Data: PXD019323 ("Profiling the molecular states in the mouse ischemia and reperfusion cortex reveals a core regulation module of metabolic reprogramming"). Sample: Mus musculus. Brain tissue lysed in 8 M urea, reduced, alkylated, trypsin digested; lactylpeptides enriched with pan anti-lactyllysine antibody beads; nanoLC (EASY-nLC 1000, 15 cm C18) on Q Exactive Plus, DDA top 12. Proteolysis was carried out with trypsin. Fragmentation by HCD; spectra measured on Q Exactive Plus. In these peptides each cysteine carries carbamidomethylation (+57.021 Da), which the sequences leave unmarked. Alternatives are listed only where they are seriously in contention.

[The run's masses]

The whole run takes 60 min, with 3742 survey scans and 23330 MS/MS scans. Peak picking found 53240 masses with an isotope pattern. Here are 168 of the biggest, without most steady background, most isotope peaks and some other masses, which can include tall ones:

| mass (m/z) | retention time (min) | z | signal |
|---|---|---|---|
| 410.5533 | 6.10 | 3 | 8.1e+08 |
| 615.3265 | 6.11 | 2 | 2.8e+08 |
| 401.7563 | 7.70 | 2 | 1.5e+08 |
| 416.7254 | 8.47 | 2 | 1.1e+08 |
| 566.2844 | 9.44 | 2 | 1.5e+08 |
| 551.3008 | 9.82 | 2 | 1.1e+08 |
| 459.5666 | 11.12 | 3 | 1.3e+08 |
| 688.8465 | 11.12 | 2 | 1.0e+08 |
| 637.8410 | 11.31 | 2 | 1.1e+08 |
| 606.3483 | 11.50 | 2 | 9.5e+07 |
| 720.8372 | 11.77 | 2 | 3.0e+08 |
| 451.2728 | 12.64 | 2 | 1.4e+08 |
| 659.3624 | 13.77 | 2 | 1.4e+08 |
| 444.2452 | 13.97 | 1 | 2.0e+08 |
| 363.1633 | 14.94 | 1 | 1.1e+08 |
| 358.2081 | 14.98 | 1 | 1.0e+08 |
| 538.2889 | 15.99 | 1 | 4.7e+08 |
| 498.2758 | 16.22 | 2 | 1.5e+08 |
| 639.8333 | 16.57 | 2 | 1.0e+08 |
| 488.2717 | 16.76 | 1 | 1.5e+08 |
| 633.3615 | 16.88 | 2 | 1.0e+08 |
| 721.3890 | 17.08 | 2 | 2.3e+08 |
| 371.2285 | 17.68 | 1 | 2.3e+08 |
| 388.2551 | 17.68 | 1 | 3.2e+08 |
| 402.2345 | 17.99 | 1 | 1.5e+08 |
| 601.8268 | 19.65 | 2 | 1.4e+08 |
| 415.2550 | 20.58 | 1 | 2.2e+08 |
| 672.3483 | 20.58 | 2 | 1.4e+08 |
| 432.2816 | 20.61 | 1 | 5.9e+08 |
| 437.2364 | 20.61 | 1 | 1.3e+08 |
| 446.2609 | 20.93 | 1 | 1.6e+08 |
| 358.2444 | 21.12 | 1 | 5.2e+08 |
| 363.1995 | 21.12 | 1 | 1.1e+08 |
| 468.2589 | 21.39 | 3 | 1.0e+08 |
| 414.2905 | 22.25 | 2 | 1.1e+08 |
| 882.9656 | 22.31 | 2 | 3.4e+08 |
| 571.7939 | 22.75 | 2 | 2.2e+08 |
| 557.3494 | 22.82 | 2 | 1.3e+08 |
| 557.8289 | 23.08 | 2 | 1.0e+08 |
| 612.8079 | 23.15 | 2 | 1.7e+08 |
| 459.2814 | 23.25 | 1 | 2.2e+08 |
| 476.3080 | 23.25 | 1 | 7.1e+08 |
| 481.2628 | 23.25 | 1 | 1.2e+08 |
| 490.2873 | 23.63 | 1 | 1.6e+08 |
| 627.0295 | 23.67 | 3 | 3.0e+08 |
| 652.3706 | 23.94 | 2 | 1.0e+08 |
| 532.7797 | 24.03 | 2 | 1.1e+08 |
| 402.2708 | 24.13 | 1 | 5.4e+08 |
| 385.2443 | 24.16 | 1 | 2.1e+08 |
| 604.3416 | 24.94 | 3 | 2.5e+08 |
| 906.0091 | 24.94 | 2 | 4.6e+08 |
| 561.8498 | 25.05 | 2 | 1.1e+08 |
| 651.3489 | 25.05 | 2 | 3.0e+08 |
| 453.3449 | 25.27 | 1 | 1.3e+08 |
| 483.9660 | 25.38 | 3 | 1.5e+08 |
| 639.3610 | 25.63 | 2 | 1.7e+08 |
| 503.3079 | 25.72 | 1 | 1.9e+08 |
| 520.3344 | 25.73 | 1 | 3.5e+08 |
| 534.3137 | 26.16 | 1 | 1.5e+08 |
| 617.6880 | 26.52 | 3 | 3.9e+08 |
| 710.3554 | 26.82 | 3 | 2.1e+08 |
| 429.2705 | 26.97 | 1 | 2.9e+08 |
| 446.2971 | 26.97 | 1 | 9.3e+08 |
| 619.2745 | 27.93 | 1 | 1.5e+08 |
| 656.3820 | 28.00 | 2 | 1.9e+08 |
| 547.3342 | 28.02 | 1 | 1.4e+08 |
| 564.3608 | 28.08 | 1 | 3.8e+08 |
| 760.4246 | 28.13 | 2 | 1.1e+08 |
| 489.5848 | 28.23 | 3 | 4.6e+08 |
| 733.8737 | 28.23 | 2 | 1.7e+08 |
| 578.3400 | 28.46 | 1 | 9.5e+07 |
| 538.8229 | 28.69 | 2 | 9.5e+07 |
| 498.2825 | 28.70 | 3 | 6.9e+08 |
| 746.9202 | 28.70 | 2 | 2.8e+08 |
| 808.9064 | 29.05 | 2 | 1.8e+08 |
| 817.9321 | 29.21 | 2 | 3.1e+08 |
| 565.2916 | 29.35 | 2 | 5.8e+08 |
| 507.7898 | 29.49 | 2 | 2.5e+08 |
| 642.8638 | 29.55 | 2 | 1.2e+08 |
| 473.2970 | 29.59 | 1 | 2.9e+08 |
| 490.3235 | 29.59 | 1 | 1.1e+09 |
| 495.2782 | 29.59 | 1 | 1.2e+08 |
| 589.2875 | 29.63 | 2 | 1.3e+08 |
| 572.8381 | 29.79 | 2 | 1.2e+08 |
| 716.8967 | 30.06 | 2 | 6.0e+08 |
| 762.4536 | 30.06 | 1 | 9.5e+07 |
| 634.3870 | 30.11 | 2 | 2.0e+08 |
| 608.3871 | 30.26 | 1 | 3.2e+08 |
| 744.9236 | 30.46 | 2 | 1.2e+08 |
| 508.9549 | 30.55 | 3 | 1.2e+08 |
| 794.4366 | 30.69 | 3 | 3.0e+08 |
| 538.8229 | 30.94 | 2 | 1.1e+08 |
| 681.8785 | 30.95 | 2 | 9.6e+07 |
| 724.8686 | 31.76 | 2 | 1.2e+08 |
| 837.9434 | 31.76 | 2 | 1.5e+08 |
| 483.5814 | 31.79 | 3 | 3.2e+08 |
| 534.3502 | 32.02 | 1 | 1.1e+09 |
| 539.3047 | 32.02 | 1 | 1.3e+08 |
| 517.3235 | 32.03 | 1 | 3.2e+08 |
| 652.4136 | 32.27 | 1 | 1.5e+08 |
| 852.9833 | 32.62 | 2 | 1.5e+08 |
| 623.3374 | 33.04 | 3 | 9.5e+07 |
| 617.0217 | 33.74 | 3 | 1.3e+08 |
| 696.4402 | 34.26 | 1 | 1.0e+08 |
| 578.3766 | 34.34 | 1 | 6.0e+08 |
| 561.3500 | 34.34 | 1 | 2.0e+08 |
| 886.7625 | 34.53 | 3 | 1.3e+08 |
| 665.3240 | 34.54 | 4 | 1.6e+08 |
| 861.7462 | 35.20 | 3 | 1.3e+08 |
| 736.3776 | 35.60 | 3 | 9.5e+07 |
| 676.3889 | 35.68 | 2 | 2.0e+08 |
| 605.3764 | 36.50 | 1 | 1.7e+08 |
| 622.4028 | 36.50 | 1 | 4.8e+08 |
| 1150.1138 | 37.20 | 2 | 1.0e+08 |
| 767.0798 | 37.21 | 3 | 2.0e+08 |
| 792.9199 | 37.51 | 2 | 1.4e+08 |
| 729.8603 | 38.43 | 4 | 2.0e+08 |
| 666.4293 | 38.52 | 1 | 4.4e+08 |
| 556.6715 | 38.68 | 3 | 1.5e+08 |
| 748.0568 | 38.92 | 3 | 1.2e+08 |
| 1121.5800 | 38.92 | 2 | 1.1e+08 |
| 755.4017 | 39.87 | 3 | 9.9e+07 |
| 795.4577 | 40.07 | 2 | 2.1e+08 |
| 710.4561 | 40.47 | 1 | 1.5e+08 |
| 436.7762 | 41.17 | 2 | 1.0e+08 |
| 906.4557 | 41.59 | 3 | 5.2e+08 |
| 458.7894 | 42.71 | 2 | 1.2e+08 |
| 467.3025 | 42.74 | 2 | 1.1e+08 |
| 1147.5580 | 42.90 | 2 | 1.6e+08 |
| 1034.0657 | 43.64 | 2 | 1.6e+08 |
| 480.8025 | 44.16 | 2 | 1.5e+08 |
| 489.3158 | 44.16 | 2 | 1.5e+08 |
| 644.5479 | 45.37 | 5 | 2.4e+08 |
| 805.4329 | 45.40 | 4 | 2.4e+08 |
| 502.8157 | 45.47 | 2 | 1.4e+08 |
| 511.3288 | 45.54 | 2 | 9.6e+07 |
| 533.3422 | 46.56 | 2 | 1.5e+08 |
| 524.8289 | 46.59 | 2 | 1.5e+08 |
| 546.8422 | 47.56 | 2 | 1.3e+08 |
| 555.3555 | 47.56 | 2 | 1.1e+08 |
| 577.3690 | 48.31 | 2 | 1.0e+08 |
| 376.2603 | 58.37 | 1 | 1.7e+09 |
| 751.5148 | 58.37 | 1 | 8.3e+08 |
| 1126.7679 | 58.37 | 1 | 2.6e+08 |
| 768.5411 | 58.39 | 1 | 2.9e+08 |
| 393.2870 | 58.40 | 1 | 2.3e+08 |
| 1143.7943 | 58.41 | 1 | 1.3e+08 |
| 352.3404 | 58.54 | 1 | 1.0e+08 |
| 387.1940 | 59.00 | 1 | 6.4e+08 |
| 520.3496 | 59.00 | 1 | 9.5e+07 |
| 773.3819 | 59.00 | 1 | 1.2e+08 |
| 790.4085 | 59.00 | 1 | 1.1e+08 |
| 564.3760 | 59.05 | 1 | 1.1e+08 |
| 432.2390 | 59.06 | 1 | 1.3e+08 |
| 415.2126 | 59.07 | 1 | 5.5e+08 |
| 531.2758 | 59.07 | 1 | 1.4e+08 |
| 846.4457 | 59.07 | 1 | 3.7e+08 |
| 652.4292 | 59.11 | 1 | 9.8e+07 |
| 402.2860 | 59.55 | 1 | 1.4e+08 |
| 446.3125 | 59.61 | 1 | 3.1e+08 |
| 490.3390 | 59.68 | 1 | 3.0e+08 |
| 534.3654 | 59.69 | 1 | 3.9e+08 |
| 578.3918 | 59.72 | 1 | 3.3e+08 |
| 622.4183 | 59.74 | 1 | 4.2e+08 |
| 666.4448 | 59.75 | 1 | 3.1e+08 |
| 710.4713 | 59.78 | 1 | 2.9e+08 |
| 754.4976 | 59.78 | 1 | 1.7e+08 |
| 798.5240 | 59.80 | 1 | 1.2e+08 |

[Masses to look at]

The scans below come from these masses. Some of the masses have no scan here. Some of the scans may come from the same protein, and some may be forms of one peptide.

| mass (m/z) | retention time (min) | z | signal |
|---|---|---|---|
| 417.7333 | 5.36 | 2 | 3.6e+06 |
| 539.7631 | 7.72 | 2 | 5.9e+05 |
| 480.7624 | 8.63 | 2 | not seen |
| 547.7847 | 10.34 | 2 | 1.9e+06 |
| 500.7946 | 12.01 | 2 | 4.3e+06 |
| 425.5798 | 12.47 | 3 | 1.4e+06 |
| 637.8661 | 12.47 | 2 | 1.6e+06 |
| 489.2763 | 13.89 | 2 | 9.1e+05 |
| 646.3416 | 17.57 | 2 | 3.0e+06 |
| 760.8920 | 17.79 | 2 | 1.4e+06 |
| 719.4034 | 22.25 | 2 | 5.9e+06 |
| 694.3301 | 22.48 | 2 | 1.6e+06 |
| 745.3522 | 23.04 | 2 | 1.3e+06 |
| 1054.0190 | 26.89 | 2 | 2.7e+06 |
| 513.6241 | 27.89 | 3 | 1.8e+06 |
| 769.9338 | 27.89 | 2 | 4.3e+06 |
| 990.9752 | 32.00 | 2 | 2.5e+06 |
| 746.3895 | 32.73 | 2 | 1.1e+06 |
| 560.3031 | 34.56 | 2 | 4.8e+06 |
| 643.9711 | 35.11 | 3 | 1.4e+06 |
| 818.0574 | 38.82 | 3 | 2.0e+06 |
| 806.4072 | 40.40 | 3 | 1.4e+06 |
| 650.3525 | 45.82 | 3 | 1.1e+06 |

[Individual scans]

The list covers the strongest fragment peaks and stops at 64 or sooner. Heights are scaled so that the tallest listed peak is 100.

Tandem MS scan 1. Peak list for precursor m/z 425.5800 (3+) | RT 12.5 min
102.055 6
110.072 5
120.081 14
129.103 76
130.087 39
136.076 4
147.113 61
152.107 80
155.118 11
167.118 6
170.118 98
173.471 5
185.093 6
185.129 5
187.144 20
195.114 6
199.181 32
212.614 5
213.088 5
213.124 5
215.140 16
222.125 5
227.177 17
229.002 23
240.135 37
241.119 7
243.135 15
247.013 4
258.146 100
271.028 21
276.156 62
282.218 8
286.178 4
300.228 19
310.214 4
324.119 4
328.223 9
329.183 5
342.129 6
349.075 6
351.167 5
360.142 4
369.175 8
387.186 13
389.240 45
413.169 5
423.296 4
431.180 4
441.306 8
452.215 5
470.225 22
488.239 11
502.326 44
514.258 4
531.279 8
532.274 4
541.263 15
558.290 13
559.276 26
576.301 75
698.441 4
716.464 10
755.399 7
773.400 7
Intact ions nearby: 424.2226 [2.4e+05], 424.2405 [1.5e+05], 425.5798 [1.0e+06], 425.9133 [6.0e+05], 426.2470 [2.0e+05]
Call: KEETAK(+86.04)LIEK
Conf.: 90%
Close rivals: none in contention
Protein: Elongation factor 2 (Eef2, P58252)
Peak identities: 102.06 is immonium E, 129.10 is y1-H2O, 130.09 is y1-NH3, 147.11 is y1, 185.09 is b3-H2O(2+), 199.18 is int LI-CO, 215.14 is int IE-CO, 227.18 is int LI, 240.14 is b2-H2O, 241.12 is b2-NH3, 243.14 is int IE, 258.15 is b2, 276.16 is y2, 286.18 is int AK(+86.04), 300.23 is int K(+86.04)L-CO, 328.22 is int K(+86.04)L, 342.13 is int EET-H2O, 360.14 is int EET, 369.18 is b3-H2O, 387.19 is b3, 389.24 is y3, 431.18 is int EETA, 441.31 is int K(+86.04)LI, 470.23 is b4-H2O, 488.24 is b4, 502.33 is y4, 531.28 is a5, 541.26 is b5-H2O, 559.28 is b5, 698.44 is y5-H2O, 716.46 is y5, 755.40 is b6-H2O, 773.40 is b6

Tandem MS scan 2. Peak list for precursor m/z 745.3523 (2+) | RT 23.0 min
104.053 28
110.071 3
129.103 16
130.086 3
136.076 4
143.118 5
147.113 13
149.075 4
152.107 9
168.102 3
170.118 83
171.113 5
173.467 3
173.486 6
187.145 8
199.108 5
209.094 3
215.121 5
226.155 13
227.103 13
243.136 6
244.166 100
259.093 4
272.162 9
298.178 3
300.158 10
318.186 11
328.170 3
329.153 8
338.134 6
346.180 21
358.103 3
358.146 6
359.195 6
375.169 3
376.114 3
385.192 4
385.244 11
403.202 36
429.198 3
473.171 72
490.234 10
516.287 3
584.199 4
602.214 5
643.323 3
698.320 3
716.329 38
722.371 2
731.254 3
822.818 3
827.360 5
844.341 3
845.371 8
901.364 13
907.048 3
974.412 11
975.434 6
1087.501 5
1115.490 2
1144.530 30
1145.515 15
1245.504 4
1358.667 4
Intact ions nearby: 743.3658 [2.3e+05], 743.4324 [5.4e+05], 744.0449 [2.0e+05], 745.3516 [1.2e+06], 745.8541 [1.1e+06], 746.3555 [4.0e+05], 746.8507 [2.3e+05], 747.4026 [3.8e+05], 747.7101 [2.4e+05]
Call: MK(+86.04)GLEEPEMDPK
Conf.: 90%
Close rivals: none in contention
Protein: Heterogeneous nuclear ribonucleoprotein U-like protein 2 (Hnrnpul2, Q00PI9)
Peak identities: 104.05 is immonium M, 129.10 is y1-H2O, 130.09 is y1-NH3, 143.12 is int GL-CO, 147.11 is y1, 171.11 is int GL, 199.11 is int EP-CO, 209.09 is int EP-H2O, 226.16 is y2-H2O, 227.10 is int EP, 243.14 is int LE, 244.17 is y2, 259.09 is int EE, 272.16 is int K(+86.04)G, 300.16 is int GLE, 318.19 is a2, 328.17 is b2-H2O, 329.15 is b2-NH3, 346.18 is b2, 358.15 is int PEM, 359.20 is y3, 385.19 is b3-H2O, 385.24 is int K(+86.04)GL, 403.20 is b3, 429.20 is int GLEE, 473.17 is int PEMD, 490.23 is y4, 516.29 is b4, 698.32 is y6-H2O, 716.33 is y6, 827.36 is y7-H2O, 845.37 is y7, 974.41 is y8, 1087.50 is y9, 1144.53 is y10, 1358.67 is y11

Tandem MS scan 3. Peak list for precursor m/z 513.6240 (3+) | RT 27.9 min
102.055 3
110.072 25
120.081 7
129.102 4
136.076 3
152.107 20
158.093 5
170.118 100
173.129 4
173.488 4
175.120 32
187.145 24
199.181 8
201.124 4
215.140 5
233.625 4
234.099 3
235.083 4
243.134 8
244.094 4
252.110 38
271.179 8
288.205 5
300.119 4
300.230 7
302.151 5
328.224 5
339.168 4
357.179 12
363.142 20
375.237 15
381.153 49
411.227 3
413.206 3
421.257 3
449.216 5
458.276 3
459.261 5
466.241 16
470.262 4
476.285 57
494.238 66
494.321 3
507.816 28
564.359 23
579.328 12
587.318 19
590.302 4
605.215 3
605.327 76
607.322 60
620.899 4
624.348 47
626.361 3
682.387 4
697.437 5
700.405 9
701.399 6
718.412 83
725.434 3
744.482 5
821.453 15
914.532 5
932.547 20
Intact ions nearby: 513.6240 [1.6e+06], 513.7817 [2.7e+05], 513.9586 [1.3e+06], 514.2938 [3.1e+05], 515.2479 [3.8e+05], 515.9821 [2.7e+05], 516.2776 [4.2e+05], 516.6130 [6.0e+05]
Call: HNEIIK(+86.04)LETSIR
Conf.: 90%
Close rivals: none in contention
Protein: Syntaxin-1B (Stx1b, P61264)
Peak identities: 102.06 is immonium E, 110.07 is immonium H, 158.09 is y1-NH3, 173.13 is int SI-CO, 175.12 is y1, 201.12 is int SI, 215.14 is int EI-CO, 234.10 is b2-H2O, 235.08 is b2-NH3, 243.13 is int EI, 244.09 is int NE, 252.11 is b2, 271.18 is y2-NH3, 288.21 is y2, 300.23 is int IK(+86.04)-CO, 328.22 is int IK(+86.04), 339.17 is int NEI-H2O, 357.18 is int NEI, 363.14 is b3-H2O, 375.24 is y3, 381.15 is b3, 411.23 is b6(2+), 458.28 is y4-H2O, 459.26 is y4-NH3, 466.24 is a4, 470.26 is int NEII, 476.29 is y4, 494.24 is b4, 579.33 is a5, 587.32 is y5-H2O, 605.33 is y5, 607.32 is b5, 700.41 is y6-H2O, 701.40 is y11(2+), 718.41 is y6, 821.45 is b6, 914.53 is y7-H2O, 932.55 is y7

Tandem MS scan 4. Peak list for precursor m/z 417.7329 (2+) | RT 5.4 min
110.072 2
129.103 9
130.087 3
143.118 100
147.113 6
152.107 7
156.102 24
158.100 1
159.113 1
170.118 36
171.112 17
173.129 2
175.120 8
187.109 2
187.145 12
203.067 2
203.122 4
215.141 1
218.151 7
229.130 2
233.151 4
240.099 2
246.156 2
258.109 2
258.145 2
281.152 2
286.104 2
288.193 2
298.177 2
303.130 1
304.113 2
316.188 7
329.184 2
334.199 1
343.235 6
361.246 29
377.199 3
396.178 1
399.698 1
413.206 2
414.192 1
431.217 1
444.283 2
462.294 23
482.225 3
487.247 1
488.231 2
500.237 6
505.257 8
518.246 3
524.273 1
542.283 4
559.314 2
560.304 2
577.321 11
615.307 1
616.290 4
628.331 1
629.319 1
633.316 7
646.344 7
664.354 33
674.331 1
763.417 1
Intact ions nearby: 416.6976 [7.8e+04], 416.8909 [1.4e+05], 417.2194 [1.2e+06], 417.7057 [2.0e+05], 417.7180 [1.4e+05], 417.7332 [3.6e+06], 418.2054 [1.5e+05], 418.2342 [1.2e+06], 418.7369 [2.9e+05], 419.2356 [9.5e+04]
Call: AVSDTK(+86.04)K
Conf.: 90%
Close rivals: none in contention
Protein: Syntaxin-1B (Stx1b, P61264) (or a close relative)
Peak identities: 129.10 is y1-H2O, 130.09 is y1-NH3, 143.12 is a2, 147.11 is y1, 159.11 is int VS-CO, 171.11 is b2, 187.11 is int VS, 203.07 is int SD, 258.15 is b3, 286.10 is int SDT-H2O, 288.19 is int TK(+86.04)-CO, 298.18 is int TK(+86.04)-H2O, 304.11 is int SDT, 316.19 is int TK(+86.04), 343.24 is y2-H2O, 361.25 is y2, 413.21 is int DTK(+86.04)-H2O, 431.22 is int DTK(+86.04), 444.28 is y3-H2O, 462.29 is y3, 518.25 is int SDTK(+86.04), 559.31 is y4-H2O, 577.32 is y4, 646.34 is y5-H2O, 664.35 is y5, 763.42 is y6

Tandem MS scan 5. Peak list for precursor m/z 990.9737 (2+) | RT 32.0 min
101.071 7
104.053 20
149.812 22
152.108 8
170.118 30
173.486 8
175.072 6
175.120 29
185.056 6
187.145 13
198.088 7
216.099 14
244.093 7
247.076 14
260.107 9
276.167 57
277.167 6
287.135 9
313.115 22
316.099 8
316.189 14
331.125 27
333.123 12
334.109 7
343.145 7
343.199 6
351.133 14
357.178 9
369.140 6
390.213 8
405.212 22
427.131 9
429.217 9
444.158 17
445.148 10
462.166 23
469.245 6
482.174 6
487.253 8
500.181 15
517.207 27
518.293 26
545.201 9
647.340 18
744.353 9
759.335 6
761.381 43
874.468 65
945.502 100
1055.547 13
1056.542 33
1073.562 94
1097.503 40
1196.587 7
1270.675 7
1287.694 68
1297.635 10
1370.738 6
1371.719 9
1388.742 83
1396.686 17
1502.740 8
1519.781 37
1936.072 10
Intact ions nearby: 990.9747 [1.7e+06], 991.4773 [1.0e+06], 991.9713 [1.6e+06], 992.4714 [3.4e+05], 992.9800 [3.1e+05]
Call: MDSQMTK(+86.04)QALNEIETR
Conf.: 90%
Close rivals: none in contention
Protein: Syntaxin-1B (Stx1b, P61264)
Peak identities: 101.07 is immonium Q, 104.05 is immonium M, 175.12 is y1, 198.09 is int SQ-H2O, 216.10 is int SQ, 244.09 is int NE, 247.08 is b2, 260.11 is int QM, 276.17 is y2, 313.12 is int DSQ-H2O, 316.10 is b3-H2O, 316.19 is int TK(+86.04), 331.13 is int DSQ, 334.11 is b3, 343.20 is int K(+86.04)Q, 357.18 is int LNE, 405.21 is y3, 444.16 is b4-H2O, 462.17 is b4, 518.29 is y4, 647.34 is y5, 744.35 is y6-NH3, 761.38 is y6, 874.47 is y7, 945.50 is y8, 1055.55 is y9-H2O, 1056.54 is y9-NH3, 1073.56 is y9, 1270.68 is y10-NH3, 1287.69 is y10, 1370.74 is y11-H2O, 1371.72 is y11-NH3, 1388.74 is y11, 1519.78 is y12

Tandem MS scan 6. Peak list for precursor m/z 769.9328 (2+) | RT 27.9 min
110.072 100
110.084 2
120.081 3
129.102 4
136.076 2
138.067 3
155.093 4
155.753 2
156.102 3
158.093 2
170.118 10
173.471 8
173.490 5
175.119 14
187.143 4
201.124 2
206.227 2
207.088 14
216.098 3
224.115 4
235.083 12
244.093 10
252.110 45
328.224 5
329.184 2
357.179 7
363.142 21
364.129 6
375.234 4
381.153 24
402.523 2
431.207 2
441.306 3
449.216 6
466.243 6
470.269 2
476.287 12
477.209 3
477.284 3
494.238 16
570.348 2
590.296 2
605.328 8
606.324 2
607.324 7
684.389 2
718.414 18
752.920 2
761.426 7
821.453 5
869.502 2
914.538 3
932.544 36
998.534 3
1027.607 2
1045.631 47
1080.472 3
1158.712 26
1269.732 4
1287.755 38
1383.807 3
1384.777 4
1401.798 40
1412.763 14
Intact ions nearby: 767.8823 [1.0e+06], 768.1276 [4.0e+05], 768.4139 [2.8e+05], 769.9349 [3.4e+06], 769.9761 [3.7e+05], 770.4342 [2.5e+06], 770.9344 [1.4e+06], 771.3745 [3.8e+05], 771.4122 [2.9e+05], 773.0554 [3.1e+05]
Same neutral mass as scan 3, in a different charge state and at about the same time. The peaks in common include scan 3's b5, b6, y1, y3, y4, y5, y6 and y7.
Call: HNEIIK(+86.04)LETSIR
Conf.: 90%
Close rivals: none in contention
Protein: Syntaxin-1B (Stx1b, P61264)
Peak identities: 110.07 is immonium H, 158.09 is y1-NH3, 175.12 is y1, 201.12 is int SI, 216.10 is int NE-CO, 224.12 is a2, 235.08 is b2-NH3, 244.09 is int NE, 252.11 is b2, 328.22 is int IK(+86.04), 357.18 is int NEI, 363.14 is b3-H2O, 364.13 is b3-NH3, 375.23 is y3, 381.15 is b3, 441.31 is int IIK(+86.04), 466.24 is a4, 476.29 is y4, 477.21 is b4-NH3, 494.24 is b4, 570.35 is int EIIK(+86.04), 590.30 is b5-NH3, 605.33 is y5, 607.32 is b5, 718.41 is y6, 761.43 is precursor-NH3(2+), 821.45 is b6, 914.54 is y7-H2O, 932.54 is y7, 1045.63 is y8, 1158.71 is y9, 1287.76 is y10, 1384.78 is y11-NH3, 1401.80 is y11

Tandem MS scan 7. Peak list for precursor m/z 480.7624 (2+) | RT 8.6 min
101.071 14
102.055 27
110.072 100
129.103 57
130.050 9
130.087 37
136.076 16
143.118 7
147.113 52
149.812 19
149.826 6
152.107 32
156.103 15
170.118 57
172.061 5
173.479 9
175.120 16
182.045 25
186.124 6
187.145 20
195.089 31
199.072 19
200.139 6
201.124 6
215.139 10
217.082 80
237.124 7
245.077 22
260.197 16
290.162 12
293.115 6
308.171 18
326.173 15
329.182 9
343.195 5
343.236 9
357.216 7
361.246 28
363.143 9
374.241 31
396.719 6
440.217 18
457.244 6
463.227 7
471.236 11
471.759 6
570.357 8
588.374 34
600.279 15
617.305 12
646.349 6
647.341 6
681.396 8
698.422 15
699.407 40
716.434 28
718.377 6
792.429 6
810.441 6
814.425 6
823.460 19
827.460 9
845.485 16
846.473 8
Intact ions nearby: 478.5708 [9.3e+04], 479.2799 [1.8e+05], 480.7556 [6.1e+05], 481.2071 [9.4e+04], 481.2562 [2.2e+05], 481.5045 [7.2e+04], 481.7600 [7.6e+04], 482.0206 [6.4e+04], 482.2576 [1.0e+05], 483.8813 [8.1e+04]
Call: HGLYEK(+86.04)K
Conf.: 90%
Close rivals: none in contention
Protein: Small ribosomal subunit protein eS24 (Rps24, P62849)
Peak identities: 102.06 is immonium E, 110.07 is immonium H, 129.10 is y1-H2O, 130.09 is y1-NH3, 136.08 is immonium Y, 147.11 is y1, 195.09 is b2, 290.16 is b3-H2O, 308.17 is b3, 343.24 is y2-H2O, 361.25 is y2, 471.24 is b4, 471.76 is precursor-H2O(2+), 600.28 is b5, 823.46 is y6

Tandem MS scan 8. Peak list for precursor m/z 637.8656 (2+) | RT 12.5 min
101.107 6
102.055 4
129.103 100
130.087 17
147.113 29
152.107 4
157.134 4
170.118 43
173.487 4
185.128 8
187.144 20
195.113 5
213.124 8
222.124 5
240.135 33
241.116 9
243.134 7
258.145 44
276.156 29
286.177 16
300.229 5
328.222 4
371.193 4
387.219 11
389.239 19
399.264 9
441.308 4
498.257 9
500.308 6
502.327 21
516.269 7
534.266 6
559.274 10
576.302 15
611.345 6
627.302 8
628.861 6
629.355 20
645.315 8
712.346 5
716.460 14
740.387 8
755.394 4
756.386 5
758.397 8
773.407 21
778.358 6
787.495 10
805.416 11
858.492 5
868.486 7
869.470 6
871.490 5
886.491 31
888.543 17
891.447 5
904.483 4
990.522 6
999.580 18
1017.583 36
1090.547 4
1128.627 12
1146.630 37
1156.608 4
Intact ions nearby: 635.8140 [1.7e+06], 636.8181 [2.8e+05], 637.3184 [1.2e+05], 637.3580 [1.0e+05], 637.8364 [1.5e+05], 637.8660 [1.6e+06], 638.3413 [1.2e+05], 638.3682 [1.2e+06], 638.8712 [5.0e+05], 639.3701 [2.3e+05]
The same neutral mass as scan 1, at another charge and at about the same time. Shared peaks include that scan's b2, b5, b6, y1, y2, y3, y4 and y5.
Call: KEETAK(+86.04)LIEK
Conf.: 90%
Close rivals: none in contention
Protein: Elongation factor 2 (Eef2, P58252)
Peak identities: 101.11 is a1, 102.06 is immonium E, 129.10 is y1-H2O, 130.09 is y1-NH3, 147.11 is y1, 240.14 is b2-H2O, 243.13 is int IE, 258.15 is b2, 276.16 is y2, 286.18 is int AK(+86.04), 300.23 is int K(+86.04)L-CO, 328.22 is int K(+86.04)L, 389.24 is y3, 399.26 is int AK(+86.04)L, 441.31 is int K(+86.04)LI, 500.31 is int TAK(+86.04)L, 502.33 is y4, 516.27 is int ETAK(+86.04), 559.27 is b5, 628.86 is precursor-H2O(2+), 629.36 is precursor-NH3(2+), 716.46 is y5, 755.39 is b6-H2O, 756.39 is b6-NH3, 773.41 is b6, 787.50 is y6, 858.49 is a7, 868.49 is b7-H2O, 869.47 is b7-NH3, 886.49 is b7, 888.54 is y7, 999.58 is b8, 1017.58 is y8, 1128.63 is b9, 1146.63 is y9

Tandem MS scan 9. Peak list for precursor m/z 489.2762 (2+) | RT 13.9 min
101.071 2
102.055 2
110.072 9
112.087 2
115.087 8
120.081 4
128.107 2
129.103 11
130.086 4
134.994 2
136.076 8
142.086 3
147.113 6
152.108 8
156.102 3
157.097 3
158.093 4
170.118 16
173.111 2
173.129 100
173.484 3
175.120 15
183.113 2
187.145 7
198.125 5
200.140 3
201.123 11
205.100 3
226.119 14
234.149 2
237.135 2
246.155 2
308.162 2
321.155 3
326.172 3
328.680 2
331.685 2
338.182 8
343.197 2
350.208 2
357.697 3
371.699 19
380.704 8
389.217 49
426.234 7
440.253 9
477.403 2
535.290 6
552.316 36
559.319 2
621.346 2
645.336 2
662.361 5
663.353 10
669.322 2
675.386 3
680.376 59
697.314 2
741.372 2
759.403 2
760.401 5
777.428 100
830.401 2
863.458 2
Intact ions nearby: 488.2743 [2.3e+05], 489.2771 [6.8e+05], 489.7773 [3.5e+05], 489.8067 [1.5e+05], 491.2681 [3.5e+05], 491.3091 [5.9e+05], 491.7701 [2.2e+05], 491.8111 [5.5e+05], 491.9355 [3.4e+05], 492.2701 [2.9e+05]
Call: SLPQK(+86.04)YR
Conf.: 90%
Close rivals: none in contention
Protein: Alpha-ketoglutarate dehydrogenase component 4 (Kgd4, Q9CQX8)
Peak identities: 101.07 is immonium Q, 112.09 is immonium R-NH3, 136.08 is immonium Y, 158.09 is y1-NH3, 173.13 is a2, 175.12 is y1, 183.11 is b2-H2O, 198.13 is int PQ-CO, 201.12 is b2, 226.12 is int PQ, 321.16 is y2-NH3, 338.18 is y2, 343.20 is int QK(+86.04), 380.70 is y5-NH3(2+), 389.22 is y5(2+), 426.23 is b4, 440.25 is int PQK(+86.04), 535.29 is y3-NH3, 552.32 is y3, 662.36 is y4-H2O, 663.35 is y4-NH3, 680.38 is y4, 760.40 is y5-NH3, 777.43 is y5

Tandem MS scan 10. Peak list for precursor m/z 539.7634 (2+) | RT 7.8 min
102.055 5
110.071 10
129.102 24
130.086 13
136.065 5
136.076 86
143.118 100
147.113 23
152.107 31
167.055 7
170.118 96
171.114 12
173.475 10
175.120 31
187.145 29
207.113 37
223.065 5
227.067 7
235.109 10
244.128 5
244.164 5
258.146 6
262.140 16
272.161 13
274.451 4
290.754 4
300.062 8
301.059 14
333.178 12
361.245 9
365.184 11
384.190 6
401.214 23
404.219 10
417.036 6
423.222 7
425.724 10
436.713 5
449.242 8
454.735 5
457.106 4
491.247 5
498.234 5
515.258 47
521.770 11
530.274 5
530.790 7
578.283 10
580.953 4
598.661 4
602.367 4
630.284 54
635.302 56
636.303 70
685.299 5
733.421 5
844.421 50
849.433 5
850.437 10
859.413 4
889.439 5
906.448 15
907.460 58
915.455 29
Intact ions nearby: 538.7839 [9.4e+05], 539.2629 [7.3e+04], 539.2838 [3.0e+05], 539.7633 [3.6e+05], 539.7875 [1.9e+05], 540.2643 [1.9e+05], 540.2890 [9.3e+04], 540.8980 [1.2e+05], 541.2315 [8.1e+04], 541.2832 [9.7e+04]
Call: YAK(+86.04)DNPER
Conf.: 90%
Close rivals: none in contention
Protein: Heterogeneous nuclear ribonucleoprotein U-like protein 2 (Hnrnpul2, Q00PI9)
Peak identities: 102.06 is immonium E, 136.08 is immonium Y, 175.12 is y1, 207.11 is a2, 235.11 is b2, 384.19 is y3-NH3, 401.21 is y3, 449.24 is b3, 498.23 is y4-NH3, 515.26 is y4, 630.28 is y5, 844.42 is y6, 915.46 is y7

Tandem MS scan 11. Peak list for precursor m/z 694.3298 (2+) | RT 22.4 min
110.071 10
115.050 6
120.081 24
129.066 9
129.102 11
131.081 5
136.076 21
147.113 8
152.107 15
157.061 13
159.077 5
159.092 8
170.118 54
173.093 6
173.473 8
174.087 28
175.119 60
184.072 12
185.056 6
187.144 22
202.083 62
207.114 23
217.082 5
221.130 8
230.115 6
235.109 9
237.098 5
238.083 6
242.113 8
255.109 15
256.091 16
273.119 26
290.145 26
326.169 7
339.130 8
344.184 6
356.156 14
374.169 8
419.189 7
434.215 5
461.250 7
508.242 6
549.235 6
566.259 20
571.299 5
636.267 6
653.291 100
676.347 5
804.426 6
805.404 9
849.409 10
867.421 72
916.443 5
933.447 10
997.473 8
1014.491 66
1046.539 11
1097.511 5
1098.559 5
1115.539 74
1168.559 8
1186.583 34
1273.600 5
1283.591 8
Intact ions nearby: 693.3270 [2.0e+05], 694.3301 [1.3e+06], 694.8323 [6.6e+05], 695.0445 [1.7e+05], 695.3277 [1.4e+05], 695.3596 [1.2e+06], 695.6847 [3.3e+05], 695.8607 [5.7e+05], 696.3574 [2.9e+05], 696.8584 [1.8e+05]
Call: NSATFK(+86.04)SFEDR
Conf.: 90%
Close rivals: none in contention
Protein: Tumor protein D54 (Tpd52l2, Q9CYZ2)
Peak identities: 120.08 is immonium F, 131.08 is int SA-CO, 159.08 is int SA, 173.09 is int AT, 174.09 is a2, 175.12 is y1, 184.07 is b2-H2O, 185.06 is b2-NH3, 202.08 is b2, 207.11 is int SF-CO, 235.11 is int SF, 255.11 is b3-H2O, 256.09 is b3-NH3, 273.12 is b3, 290.15 is y2, 356.16 is b4-H2O, 374.17 is b4, 419.19 is y3, 434.22 is y6(2+), 549.24 is y4-NH3, 566.26 is y4, 636.27 is y5-NH3, 653.29 is y5, 849.41 is y6-H2O, 867.42 is y6, 997.47 is y7-NH3, 1014.49 is y7, 1115.54 is y8, 1168.56 is y9-H2O, 1186.58 is y9, 1273.60 is y10

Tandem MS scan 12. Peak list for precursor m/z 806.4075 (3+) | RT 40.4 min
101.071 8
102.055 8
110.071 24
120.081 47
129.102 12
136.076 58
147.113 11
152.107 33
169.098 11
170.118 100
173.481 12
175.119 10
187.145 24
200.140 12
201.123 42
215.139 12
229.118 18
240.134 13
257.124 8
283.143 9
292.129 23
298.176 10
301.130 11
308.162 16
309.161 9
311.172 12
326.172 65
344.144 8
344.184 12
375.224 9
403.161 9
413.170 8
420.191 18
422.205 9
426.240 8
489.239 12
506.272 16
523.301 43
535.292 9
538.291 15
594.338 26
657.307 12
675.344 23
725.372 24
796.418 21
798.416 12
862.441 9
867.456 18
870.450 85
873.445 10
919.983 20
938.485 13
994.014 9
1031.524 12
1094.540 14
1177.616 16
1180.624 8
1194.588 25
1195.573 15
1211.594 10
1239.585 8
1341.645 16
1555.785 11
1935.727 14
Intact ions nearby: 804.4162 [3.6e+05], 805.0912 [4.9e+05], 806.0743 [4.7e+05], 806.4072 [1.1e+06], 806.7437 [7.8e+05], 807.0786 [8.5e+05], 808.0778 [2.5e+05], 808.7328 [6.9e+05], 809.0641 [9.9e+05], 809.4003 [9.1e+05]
Call: EK(+86.04)YQQVTLFYNELHYVEK
Conf.: 90%
Close rivals: none in contention
Protein: Formin-like protein 2 (Fmnl2, A2APV2)
Peak identities: 101.07 is immonium Q, 102.06 is a1, 110.07 is immonium H, 120.08 is immonium F, 129.10 is y1-H2O, 136.08 is immonium Y, 147.11 is y1, 326.17 is b2-H2O, 344.18 is b2, 375.22 is y3, 420.19 is int YQQ, 489.24 is b3-H2O, 538.29 is y4, 675.34 is y5, 862.44 is b6, 1031.52 is y8, 1194.59 is y9, 1341.65 is y10, 1555.79 is y12

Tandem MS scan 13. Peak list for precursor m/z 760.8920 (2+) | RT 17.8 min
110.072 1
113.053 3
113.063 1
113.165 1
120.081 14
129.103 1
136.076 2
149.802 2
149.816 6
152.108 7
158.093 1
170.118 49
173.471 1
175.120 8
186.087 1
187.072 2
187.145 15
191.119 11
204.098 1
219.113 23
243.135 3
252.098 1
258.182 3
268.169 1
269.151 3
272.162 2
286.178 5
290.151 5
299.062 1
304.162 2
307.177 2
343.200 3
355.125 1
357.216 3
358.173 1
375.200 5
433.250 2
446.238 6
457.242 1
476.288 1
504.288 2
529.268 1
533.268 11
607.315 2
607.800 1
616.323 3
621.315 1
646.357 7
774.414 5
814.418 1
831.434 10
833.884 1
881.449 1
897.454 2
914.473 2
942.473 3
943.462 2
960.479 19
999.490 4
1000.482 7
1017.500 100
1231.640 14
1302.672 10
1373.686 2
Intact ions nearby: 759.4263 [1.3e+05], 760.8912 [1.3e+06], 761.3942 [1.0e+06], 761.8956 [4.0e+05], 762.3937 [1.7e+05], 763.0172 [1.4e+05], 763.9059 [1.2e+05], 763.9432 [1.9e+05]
Call: FAAK(+86.04)GEGQLSAAER
Conf.: 90%
Close rivals: none in contention
Protein: Elongation factor 2 (Eef2, P58252)
Peak identities: 120.08 is immonium F, 158.09 is y1-NH3, 175.12 is y1, 186.09 is int GQ, 187.07 is int GE, 191.12 is a2, 219.11 is b2, 258.18 is int AK(+86.04)-CO, 272.16 is int K(+86.04)G, 286.18 is int AK(+86.04), 290.15 is b3, 304.16 is y2, 343.20 is int AK(+86.04)G, 357.22 is int AAK(+86.04), 358.17 is y3-NH3, 375.20 is y3, 446.24 is y4, 476.29 is a4, 504.29 is b4, 529.27 is b10-H2O(2+), 533.27 is y5, 607.32 is y11-H2O(2+), 607.80 is y11-NH3(2+), 616.32 is y11(2+), 646.36 is y6, 774.41 is y7, 814.42 is y8-NH3, 831.43 is y8, 942.47 is y9-H2O, 943.46 is y9-NH3, 960.48 is y9, 999.49 is y10-H2O, 1000.48 is y10-NH3, 1017.50 is y10, 1231.64 is y11, 1302.67 is y12

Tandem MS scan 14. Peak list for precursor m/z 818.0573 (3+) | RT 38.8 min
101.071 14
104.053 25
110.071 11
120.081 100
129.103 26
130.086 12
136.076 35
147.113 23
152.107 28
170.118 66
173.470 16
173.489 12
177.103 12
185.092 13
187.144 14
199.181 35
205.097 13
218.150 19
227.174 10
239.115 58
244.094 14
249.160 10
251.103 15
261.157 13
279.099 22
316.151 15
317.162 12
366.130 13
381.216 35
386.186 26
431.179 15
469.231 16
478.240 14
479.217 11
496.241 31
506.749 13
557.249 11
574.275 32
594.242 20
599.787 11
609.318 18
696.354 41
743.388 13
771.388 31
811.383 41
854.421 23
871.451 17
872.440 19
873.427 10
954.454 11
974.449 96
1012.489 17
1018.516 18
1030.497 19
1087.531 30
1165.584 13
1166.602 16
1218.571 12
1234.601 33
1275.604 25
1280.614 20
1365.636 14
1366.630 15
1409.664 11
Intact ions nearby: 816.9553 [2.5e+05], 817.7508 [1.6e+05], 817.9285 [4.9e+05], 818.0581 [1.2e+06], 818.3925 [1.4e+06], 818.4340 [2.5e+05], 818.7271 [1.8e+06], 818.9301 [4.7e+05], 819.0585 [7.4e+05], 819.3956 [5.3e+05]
Call: THFGGGK(+86.04)TTGFGMIYDSLDYAK
Conf.: 90%
Close rivals: none in contention
Protein: Small ribosomal subunit protein eS24 (Rps24, P62849)
Peak identities: 104.05 is immonium M, 110.07 is immonium H, 120.08 is immonium F, 129.10 is y1-H2O, 130.09 is y1-NH3, 136.08 is immonium Y, 147.11 is y1, 177.10 is int FG-CO, 205.10 is int FG, 218.15 is y2, 239.12 is b2, 251.10 is int YD-CO, 279.10 is int YD, 316.15 is int DSL, 366.13 is int YDS, 381.22 is y3, 386.19 is b3, 431.18 is int DSLD, 478.24 is b9-H2O(2+), 479.22 is y4-NH3, 496.24 is y4, 506.75 is b10-H2O(2+), 557.25 is b6, 609.32 is y5, 696.35 is y6, 743.39 is a7, 771.39 is b7, 811.38 is y7, 854.42 is b8-H2O, 872.44 is b8, 974.45 is y8, 1012.49 is b10-H2O, 1030.50 is b10, 1087.53 is y9, 1218.57 is y10, 1234.60 is b12, 1275.60 is y11, 1365.64 is b13, 1366.63 is b13+i

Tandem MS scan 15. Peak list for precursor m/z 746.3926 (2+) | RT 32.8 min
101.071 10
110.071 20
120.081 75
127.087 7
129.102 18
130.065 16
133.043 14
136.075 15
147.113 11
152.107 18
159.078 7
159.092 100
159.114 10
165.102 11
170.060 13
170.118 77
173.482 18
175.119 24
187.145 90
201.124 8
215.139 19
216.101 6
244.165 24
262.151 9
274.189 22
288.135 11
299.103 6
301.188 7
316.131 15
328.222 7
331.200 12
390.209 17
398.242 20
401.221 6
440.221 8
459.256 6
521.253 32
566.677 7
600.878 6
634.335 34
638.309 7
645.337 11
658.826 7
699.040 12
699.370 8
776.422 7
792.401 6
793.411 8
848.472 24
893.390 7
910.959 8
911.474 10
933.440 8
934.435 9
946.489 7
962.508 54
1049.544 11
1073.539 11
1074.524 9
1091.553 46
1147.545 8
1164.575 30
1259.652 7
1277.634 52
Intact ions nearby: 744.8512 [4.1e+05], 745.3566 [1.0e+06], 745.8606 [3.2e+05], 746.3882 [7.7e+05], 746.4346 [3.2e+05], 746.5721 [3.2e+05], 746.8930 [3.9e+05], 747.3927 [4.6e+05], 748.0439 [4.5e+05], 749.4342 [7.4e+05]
Call: TLWENK(+86.04)LMQSR
Conf.: 90%
Close rivals: none in contention
Protein: Transcription initiation factor IIA subunit 1 (Gtf2a1, Q99PM3)
Peak identities: 101.07 is immonium Q, 159.09 is immonium W, 175.12 is y1, 187.15 is a2, 215.14 is b2, 262.15 is y2, 288.14 is int WE-CO, 316.13 is int WE, 328.22 is int K(+86.04)L, 390.21 is y3, 401.22 is b3, 521.25 is y4, 634.34 is y5, 848.47 is y6, 962.51 is y7, 1073.54 is y8-H2O, 1074.52 is y8-NH3, 1091.55 is y8, 1277.63 is y9

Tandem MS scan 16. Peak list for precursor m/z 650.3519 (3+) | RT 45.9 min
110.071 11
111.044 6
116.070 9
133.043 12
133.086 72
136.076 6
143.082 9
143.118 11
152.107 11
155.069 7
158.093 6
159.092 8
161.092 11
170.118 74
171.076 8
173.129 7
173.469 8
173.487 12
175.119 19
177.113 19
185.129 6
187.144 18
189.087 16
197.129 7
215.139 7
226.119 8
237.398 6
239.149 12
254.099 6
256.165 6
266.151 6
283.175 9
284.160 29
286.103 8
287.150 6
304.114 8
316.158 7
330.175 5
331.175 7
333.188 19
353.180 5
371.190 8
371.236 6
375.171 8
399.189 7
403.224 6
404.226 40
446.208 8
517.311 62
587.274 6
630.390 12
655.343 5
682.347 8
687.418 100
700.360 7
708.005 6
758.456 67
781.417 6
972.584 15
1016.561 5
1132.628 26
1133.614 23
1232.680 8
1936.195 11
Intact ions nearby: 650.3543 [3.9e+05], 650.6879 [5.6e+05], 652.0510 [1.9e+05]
Call: STLTDSLVCK(+86.04)AGIIASAR
Conf.: 90%
Close rivals: none in contention
Protein: Elongation factor 2 (Eef2, P58252)
Peak identities: 133.04 is immonium C(cam), 158.09 is y1-NH3, 161.09 is a2, 171.08 is b2-H2O, 175.12 is y1, 185.13 is int IA, 187.14 is int TL-CO, 189.09 is b2, 197.13 is int TL-H2O, 215.14 is int TL, 284.16 is b3-H2O, 286.10 is int TDS-H2O, 304.11 is int TDS, 316.16 is y3-NH3, 333.19 is y3, 375.17 is int CK(+86.04), 403.22 is b4, 404.23 is y4, 446.21 is int CK(+86.04)A, 517.31 is y5, 587.27 is b6-H2O, 630.39 is y6, 687.42 is y7, 700.36 is b7-H2O, 758.46 is y8, 972.58 is y9, 1132.63 is y10

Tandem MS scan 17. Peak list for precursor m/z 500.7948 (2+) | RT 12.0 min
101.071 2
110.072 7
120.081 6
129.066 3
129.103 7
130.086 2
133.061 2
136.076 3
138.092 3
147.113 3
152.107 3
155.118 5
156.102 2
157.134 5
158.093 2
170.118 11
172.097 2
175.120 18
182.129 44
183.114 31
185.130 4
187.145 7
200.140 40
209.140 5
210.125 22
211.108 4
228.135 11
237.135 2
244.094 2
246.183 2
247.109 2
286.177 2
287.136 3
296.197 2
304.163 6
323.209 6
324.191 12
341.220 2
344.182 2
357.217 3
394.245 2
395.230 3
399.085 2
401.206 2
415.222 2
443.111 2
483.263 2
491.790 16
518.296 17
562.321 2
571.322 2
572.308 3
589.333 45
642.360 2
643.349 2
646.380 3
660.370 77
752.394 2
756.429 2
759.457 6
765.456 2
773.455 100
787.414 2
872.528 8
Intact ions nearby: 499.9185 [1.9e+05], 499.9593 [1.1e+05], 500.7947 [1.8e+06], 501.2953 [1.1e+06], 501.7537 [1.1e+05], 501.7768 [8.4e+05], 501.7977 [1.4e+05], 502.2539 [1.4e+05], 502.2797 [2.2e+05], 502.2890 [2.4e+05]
Call: QVLAAK(+86.04)ER
Conf.: 90%
Close rivals: none in contention
Protein: Tumor protein D54 (Tpd52l2, Q9CYZ2)
Peak identities: 101.07 is a1, 157.13 is int LA-CO, 158.09 is y1-NH3, 175.12 is y1, 185.13 is int LA, 200.14 is a2, 210.13 is b2-H2O, 211.11 is b2-NH3, 228.14 is b2, 286.18 is int AK(+86.04), 287.14 is y2-NH3, 304.16 is y2, 323.21 is b3-H2O, 324.19 is b3-NH3, 341.22 is b3, 344.18 is int K(+86.04)E, 357.22 is int AAK(+86.04), 394.25 is b4-H2O, 395.23 is b4-NH3, 415.22 is int AK(+86.04)E, 491.79 is precursor-H2O(2+), 518.30 is y3, 571.32 is y4-H2O, 572.31 is y4-NH3, 589.33 is y4, 642.36 is y5-H2O, 643.35 is y5-NH3, 660.37 is y5, 756.43 is y6-NH3, 773.46 is y6, 872.53 is y7

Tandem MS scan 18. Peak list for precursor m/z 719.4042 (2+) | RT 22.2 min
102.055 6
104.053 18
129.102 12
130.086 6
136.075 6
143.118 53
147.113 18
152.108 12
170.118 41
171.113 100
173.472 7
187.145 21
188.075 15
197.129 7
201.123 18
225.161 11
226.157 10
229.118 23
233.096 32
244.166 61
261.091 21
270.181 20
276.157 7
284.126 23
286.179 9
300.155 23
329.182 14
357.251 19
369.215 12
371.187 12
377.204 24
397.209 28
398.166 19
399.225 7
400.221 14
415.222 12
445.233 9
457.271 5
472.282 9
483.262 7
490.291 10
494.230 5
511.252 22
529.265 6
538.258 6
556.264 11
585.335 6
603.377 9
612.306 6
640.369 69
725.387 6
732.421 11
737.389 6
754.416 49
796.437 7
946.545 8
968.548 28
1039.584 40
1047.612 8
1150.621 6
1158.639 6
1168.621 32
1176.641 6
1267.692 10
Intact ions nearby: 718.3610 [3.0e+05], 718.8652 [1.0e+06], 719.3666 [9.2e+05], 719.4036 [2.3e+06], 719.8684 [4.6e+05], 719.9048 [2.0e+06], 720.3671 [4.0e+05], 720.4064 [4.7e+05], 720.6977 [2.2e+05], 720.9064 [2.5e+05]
Call: VAVEAK(+86.04)NPADLPK
Conf.: 90%
Close rivals: none in contention
Protein: Elongation factor 2 (Eef2, P58252)
Peak identities: 102.06 is immonium E, 129.10 is y1-H2O, 130.09 is y1-NH3, 143.12 is a2, 147.11 is y1, 171.11 is b2, 201.12 is int VE-CO, 226.16 is y2-H2O, 229.12 is int VE, 244.17 is y2, 270.18 is b3, 284.13 is int PAD, 286.18 is int AK(+86.04), 300.16 is int AVE, 329.18 is int K(+86.04)N, 357.25 is y3, 397.21 is int PADL, 398.17 is int NPAD, 399.23 is b4, 400.22 is int AK(+86.04)N, 415.22 is int EAK(+86.04), 472.28 is y4, 529.27 is int EAK(+86.04)N, 640.37 is y6, 737.39 is y7-NH3, 754.42 is y7, 968.55 is y8, 1039.58 is y9, 1150.62 is y10-H2O, 1168.62 is y10, 1176.64 is b11-H2O, 1267.69 is y11

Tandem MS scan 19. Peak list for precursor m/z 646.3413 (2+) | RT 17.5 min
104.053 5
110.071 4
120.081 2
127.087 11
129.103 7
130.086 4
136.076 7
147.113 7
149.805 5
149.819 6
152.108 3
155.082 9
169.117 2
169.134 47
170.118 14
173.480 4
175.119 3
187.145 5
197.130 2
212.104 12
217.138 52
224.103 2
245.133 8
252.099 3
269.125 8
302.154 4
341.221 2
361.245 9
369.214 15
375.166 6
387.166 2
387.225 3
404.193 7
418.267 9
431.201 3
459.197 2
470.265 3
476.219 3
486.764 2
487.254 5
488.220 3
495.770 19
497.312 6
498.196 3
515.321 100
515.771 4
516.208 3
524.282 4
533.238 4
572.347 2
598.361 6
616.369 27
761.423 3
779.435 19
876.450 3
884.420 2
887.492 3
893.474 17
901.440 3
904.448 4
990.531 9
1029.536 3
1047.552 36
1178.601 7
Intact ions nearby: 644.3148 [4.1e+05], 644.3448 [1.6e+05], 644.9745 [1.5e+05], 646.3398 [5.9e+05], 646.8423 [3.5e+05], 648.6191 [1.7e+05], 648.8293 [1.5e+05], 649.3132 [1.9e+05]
Call: IMGPNYTPGK(+86.04)K
Conf.: 90%
Close rivals: none in contention
Protein: Elongation factor 2 (Eef2, P58252)
Peak identities: 104.05 is immonium M, 127.09 is int GP-CO, 129.10 is y1-H2O, 130.09 is y1-NH3, 136.08 is immonium Y, 147.11 is y1, 155.08 is int GP, 212.10 is int PN, 217.14 is a2, 245.13 is b2, 269.13 is int GPN, 302.15 is b3, 361.25 is y2, 369.21 is int PGK(+86.04), 375.17 is int PNY, 418.27 is y3, 470.27 is int TPGK(+86.04), 476.22 is int PNYT, 486.76 is y8-H2O(2+), 487.25 is y8-NH3(2+), 495.77 is y8(2+), 497.31 is y4-H2O, 515.32 is y4, 515.77 is y9-NH3(2+), 524.28 is y9(2+), 598.36 is y5-H2O, 616.37 is y5, 761.42 is y6-H2O, 779.44 is y6, 876.45 is y7-NH3, 893.47 is y7, 990.53 is y8, 1029.54 is y9-H2O, 1047.55 is y9, 1178.60 is y10

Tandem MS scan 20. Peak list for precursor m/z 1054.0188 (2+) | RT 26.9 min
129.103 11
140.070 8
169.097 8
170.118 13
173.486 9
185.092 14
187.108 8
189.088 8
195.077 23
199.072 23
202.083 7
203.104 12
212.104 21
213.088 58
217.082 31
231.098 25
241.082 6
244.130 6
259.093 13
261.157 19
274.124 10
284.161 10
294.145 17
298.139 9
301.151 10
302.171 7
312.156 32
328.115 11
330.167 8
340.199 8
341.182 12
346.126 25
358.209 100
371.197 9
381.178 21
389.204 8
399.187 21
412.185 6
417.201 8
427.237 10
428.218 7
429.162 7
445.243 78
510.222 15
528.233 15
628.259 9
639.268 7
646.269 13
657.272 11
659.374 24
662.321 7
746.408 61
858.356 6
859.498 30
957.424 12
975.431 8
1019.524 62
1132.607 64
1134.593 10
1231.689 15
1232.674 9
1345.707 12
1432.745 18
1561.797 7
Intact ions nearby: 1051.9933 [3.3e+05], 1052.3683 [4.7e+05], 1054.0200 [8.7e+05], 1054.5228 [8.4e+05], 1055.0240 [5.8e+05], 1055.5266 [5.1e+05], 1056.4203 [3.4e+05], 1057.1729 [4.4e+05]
Call: ETVSEESNVLCLSK(+86.04)SPNK
Conf.: 90%
Close rivals: none in contention
Protein: Elongation factor 2 (Eef2, P58252)
Peak identities: 129.10 is y1-H2O, 169.10 is int VS-H2O, 185.09 is int SP, 187.11 is int VS, 189.09 is int SE-CO, 199.07 is int SE-H2O, 202.08 is int SN, 203.10 is a2, 212.10 is int PN, 213.09 is b2-H2O, 217.08 is int SE, 231.10 is b2, 241.08 is int EE-H2O, 244.13 is y2-NH3, 259.09 is int EE, 261.16 is y2, 274.12 is int LC, 301.15 is int SNV, 302.17 is a3, 312.16 is b3-H2O, 328.12 is int SEE-H2O, 330.17 is b3, 340.20 is y3-H2O, 341.18 is y3-NH3, 346.13 is int SEE, 358.21 is y3, 389.20 is a4, 399.19 is b4-H2O, 417.20 is b4, 428.22 is y4-NH3, 445.24 is y4, 528.23 is b5-H2O, 657.27 is b6-H2O, 659.37 is y5, 746.41 is y6, 858.36 is b8-H2O, 859.50 is y7, 957.42 is b9-H2O, 975.43 is b9, 1019.52 is y8, 1132.61 is y9, 1432.75 is y12, 1561.80 is y13

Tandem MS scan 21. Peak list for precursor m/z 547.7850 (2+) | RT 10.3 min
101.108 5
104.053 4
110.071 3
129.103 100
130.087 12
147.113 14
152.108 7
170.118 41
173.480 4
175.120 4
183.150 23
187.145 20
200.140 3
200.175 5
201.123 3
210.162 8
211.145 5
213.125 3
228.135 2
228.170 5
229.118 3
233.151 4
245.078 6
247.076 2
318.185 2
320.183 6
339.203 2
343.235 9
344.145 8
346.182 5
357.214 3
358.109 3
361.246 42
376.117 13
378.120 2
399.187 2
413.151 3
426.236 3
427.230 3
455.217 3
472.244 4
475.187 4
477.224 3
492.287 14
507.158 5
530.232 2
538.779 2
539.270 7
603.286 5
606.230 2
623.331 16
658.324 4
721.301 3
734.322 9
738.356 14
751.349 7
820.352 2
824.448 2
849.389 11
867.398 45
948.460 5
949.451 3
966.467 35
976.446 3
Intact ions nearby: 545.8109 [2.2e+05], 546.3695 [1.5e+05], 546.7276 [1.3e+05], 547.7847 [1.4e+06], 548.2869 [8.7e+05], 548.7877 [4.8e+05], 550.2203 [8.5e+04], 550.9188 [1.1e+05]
Call: KVEDMMK(+86.04)K
Conf.: 90%
Close rivals: none in contention
Protein: Elongation factor 2 (Eef2, P58252)
Peak identities: 101.11 is a1, 104.05 is immonium M, 129.10 is y1-H2O, 130.09 is y1-NH3, 147.11 is y1, 200.18 is a2, 201.12 is int VE-CO, 210.16 is b2-H2O, 211.15 is b2-NH3, 228.17 is b2, 229.12 is int VE, 245.08 is int ED, 247.08 is int DM, 318.19 is int MK(+86.04)-CO, 339.20 is b3-H2O, 343.24 is y2-H2O, 344.15 is int VED, 346.18 is int MK(+86.04), 357.21 is b3, 358.11 is int EDM-H2O, 361.25 is y2, 376.12 is int EDM, 378.12 is int DMM, 455.22 is b4-NH3, 472.24 is b4, 475.19 is int VEDM, 477.22 is int MMK(+86.04), 492.29 is y3, 507.16 is int EDMM, 538.78 is precursor-H2O(2+), 539.27 is precursor-NH3(2+), 603.29 is b5, 623.33 is y4, 734.32 is b6, 738.36 is y5, 849.39 is y6-H2O, 867.40 is y6, 948.46 is b7, 966.47 is y7

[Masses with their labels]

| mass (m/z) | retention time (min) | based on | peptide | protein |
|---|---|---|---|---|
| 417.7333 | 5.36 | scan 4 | AVSDTK(+86.04)K | Stx1b (or a close relative) |
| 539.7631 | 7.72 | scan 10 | YAK(+86.04)DNPER | Hnrnpul2 |
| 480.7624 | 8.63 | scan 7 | HGLYEK(+86.04)K | Rps24 |
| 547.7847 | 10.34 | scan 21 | KVEDMMK(+86.04)K | Eef2 |
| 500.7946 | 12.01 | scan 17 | QVLAAK(+86.04)ER | Tpd52l2 |
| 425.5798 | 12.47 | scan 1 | KEETAK(+86.04)LIEK | Eef2 |
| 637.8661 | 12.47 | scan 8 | KEETAK(+86.04)LIEK | Eef2 |
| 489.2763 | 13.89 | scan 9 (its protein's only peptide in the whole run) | SLPQK(+86.04)YR | Kgd4 (rests on one peptide) |
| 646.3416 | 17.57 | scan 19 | IMGPNYTPGK(+86.04)K | Eef2 |
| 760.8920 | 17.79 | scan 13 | FAAK(+86.04)GEGQLSAAER | Eef2 |
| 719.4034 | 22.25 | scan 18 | VAVEAK(+86.04)NPADLPK | Eef2 |
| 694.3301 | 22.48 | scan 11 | NSATFK(+86.04)SFEDR | Tpd52l2 |
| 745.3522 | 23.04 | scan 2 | MK(+86.04)GLEEPEMDPK | Hnrnpul2 |
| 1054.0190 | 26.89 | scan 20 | ETVSEESNVLCLSK(+86.04)SPNK | Eef2 |
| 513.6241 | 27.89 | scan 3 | HNEIIK(+86.04)LETSIR | Stx1b |
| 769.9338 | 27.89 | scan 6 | HNEIIK(+86.04)LETSIR | Stx1b |
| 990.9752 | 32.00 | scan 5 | MDSQMTK(+86.04)QALNEIETR | Stx1b |
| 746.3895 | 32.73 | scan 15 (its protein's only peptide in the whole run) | TLWENK(+86.04)LMQSR | Gtf2a1 (rests on one peptide) |
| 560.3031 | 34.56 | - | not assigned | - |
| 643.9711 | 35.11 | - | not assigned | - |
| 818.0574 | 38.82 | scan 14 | THFGGGK(+86.04)TTGFGMIYDSLDYAK | Rps24 |
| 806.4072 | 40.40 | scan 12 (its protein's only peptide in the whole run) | EK(+86.04)YQQVTLFYNELHYVEK | Fmnl2 (rests on one peptide) |
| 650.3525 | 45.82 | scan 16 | STLTDSLVCK(+86.04)AGIIASAR | Eef2 |

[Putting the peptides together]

- Scans 1, 8, 13, 16, 18, 19, 20 and 21: 7 peptides of Elongation factor 2 (Eef2, P58252). These scans cover residues 33-50, 236-249, 252-259, 309-318, 429-439, 507-519 and 581-598 of its 858 residues.
- Scans 2 and 10: 2 peptides of Heterogeneous nuclear ribonucleoprotein U-like protein 2 (Hnrnpul2, Q00PI9). These scans cover residues 470-477 and 493-504 of its 745 residues.
- Scans 3, 4, 5 and 6: 3 peptides of Syntaxin-1B (Stx1b, P61264). These scans cover residues 182-209 and 246-252 of its 288 residues. 1 of the peptides could also come from a close relative.
- Scans 7 and 14: 2 peptides of Small ribosomal subunit protein eS24 (Rps24, P62849). These scans cover residues 62-83 and 94-100 of its 133 residues.
- Scans 11 and 17: 2 peptides of Tumor protein D54 (Tpd52l2, Q9CYZ2). These scans cover residues 65-72 and 174-184 of its 220 residues.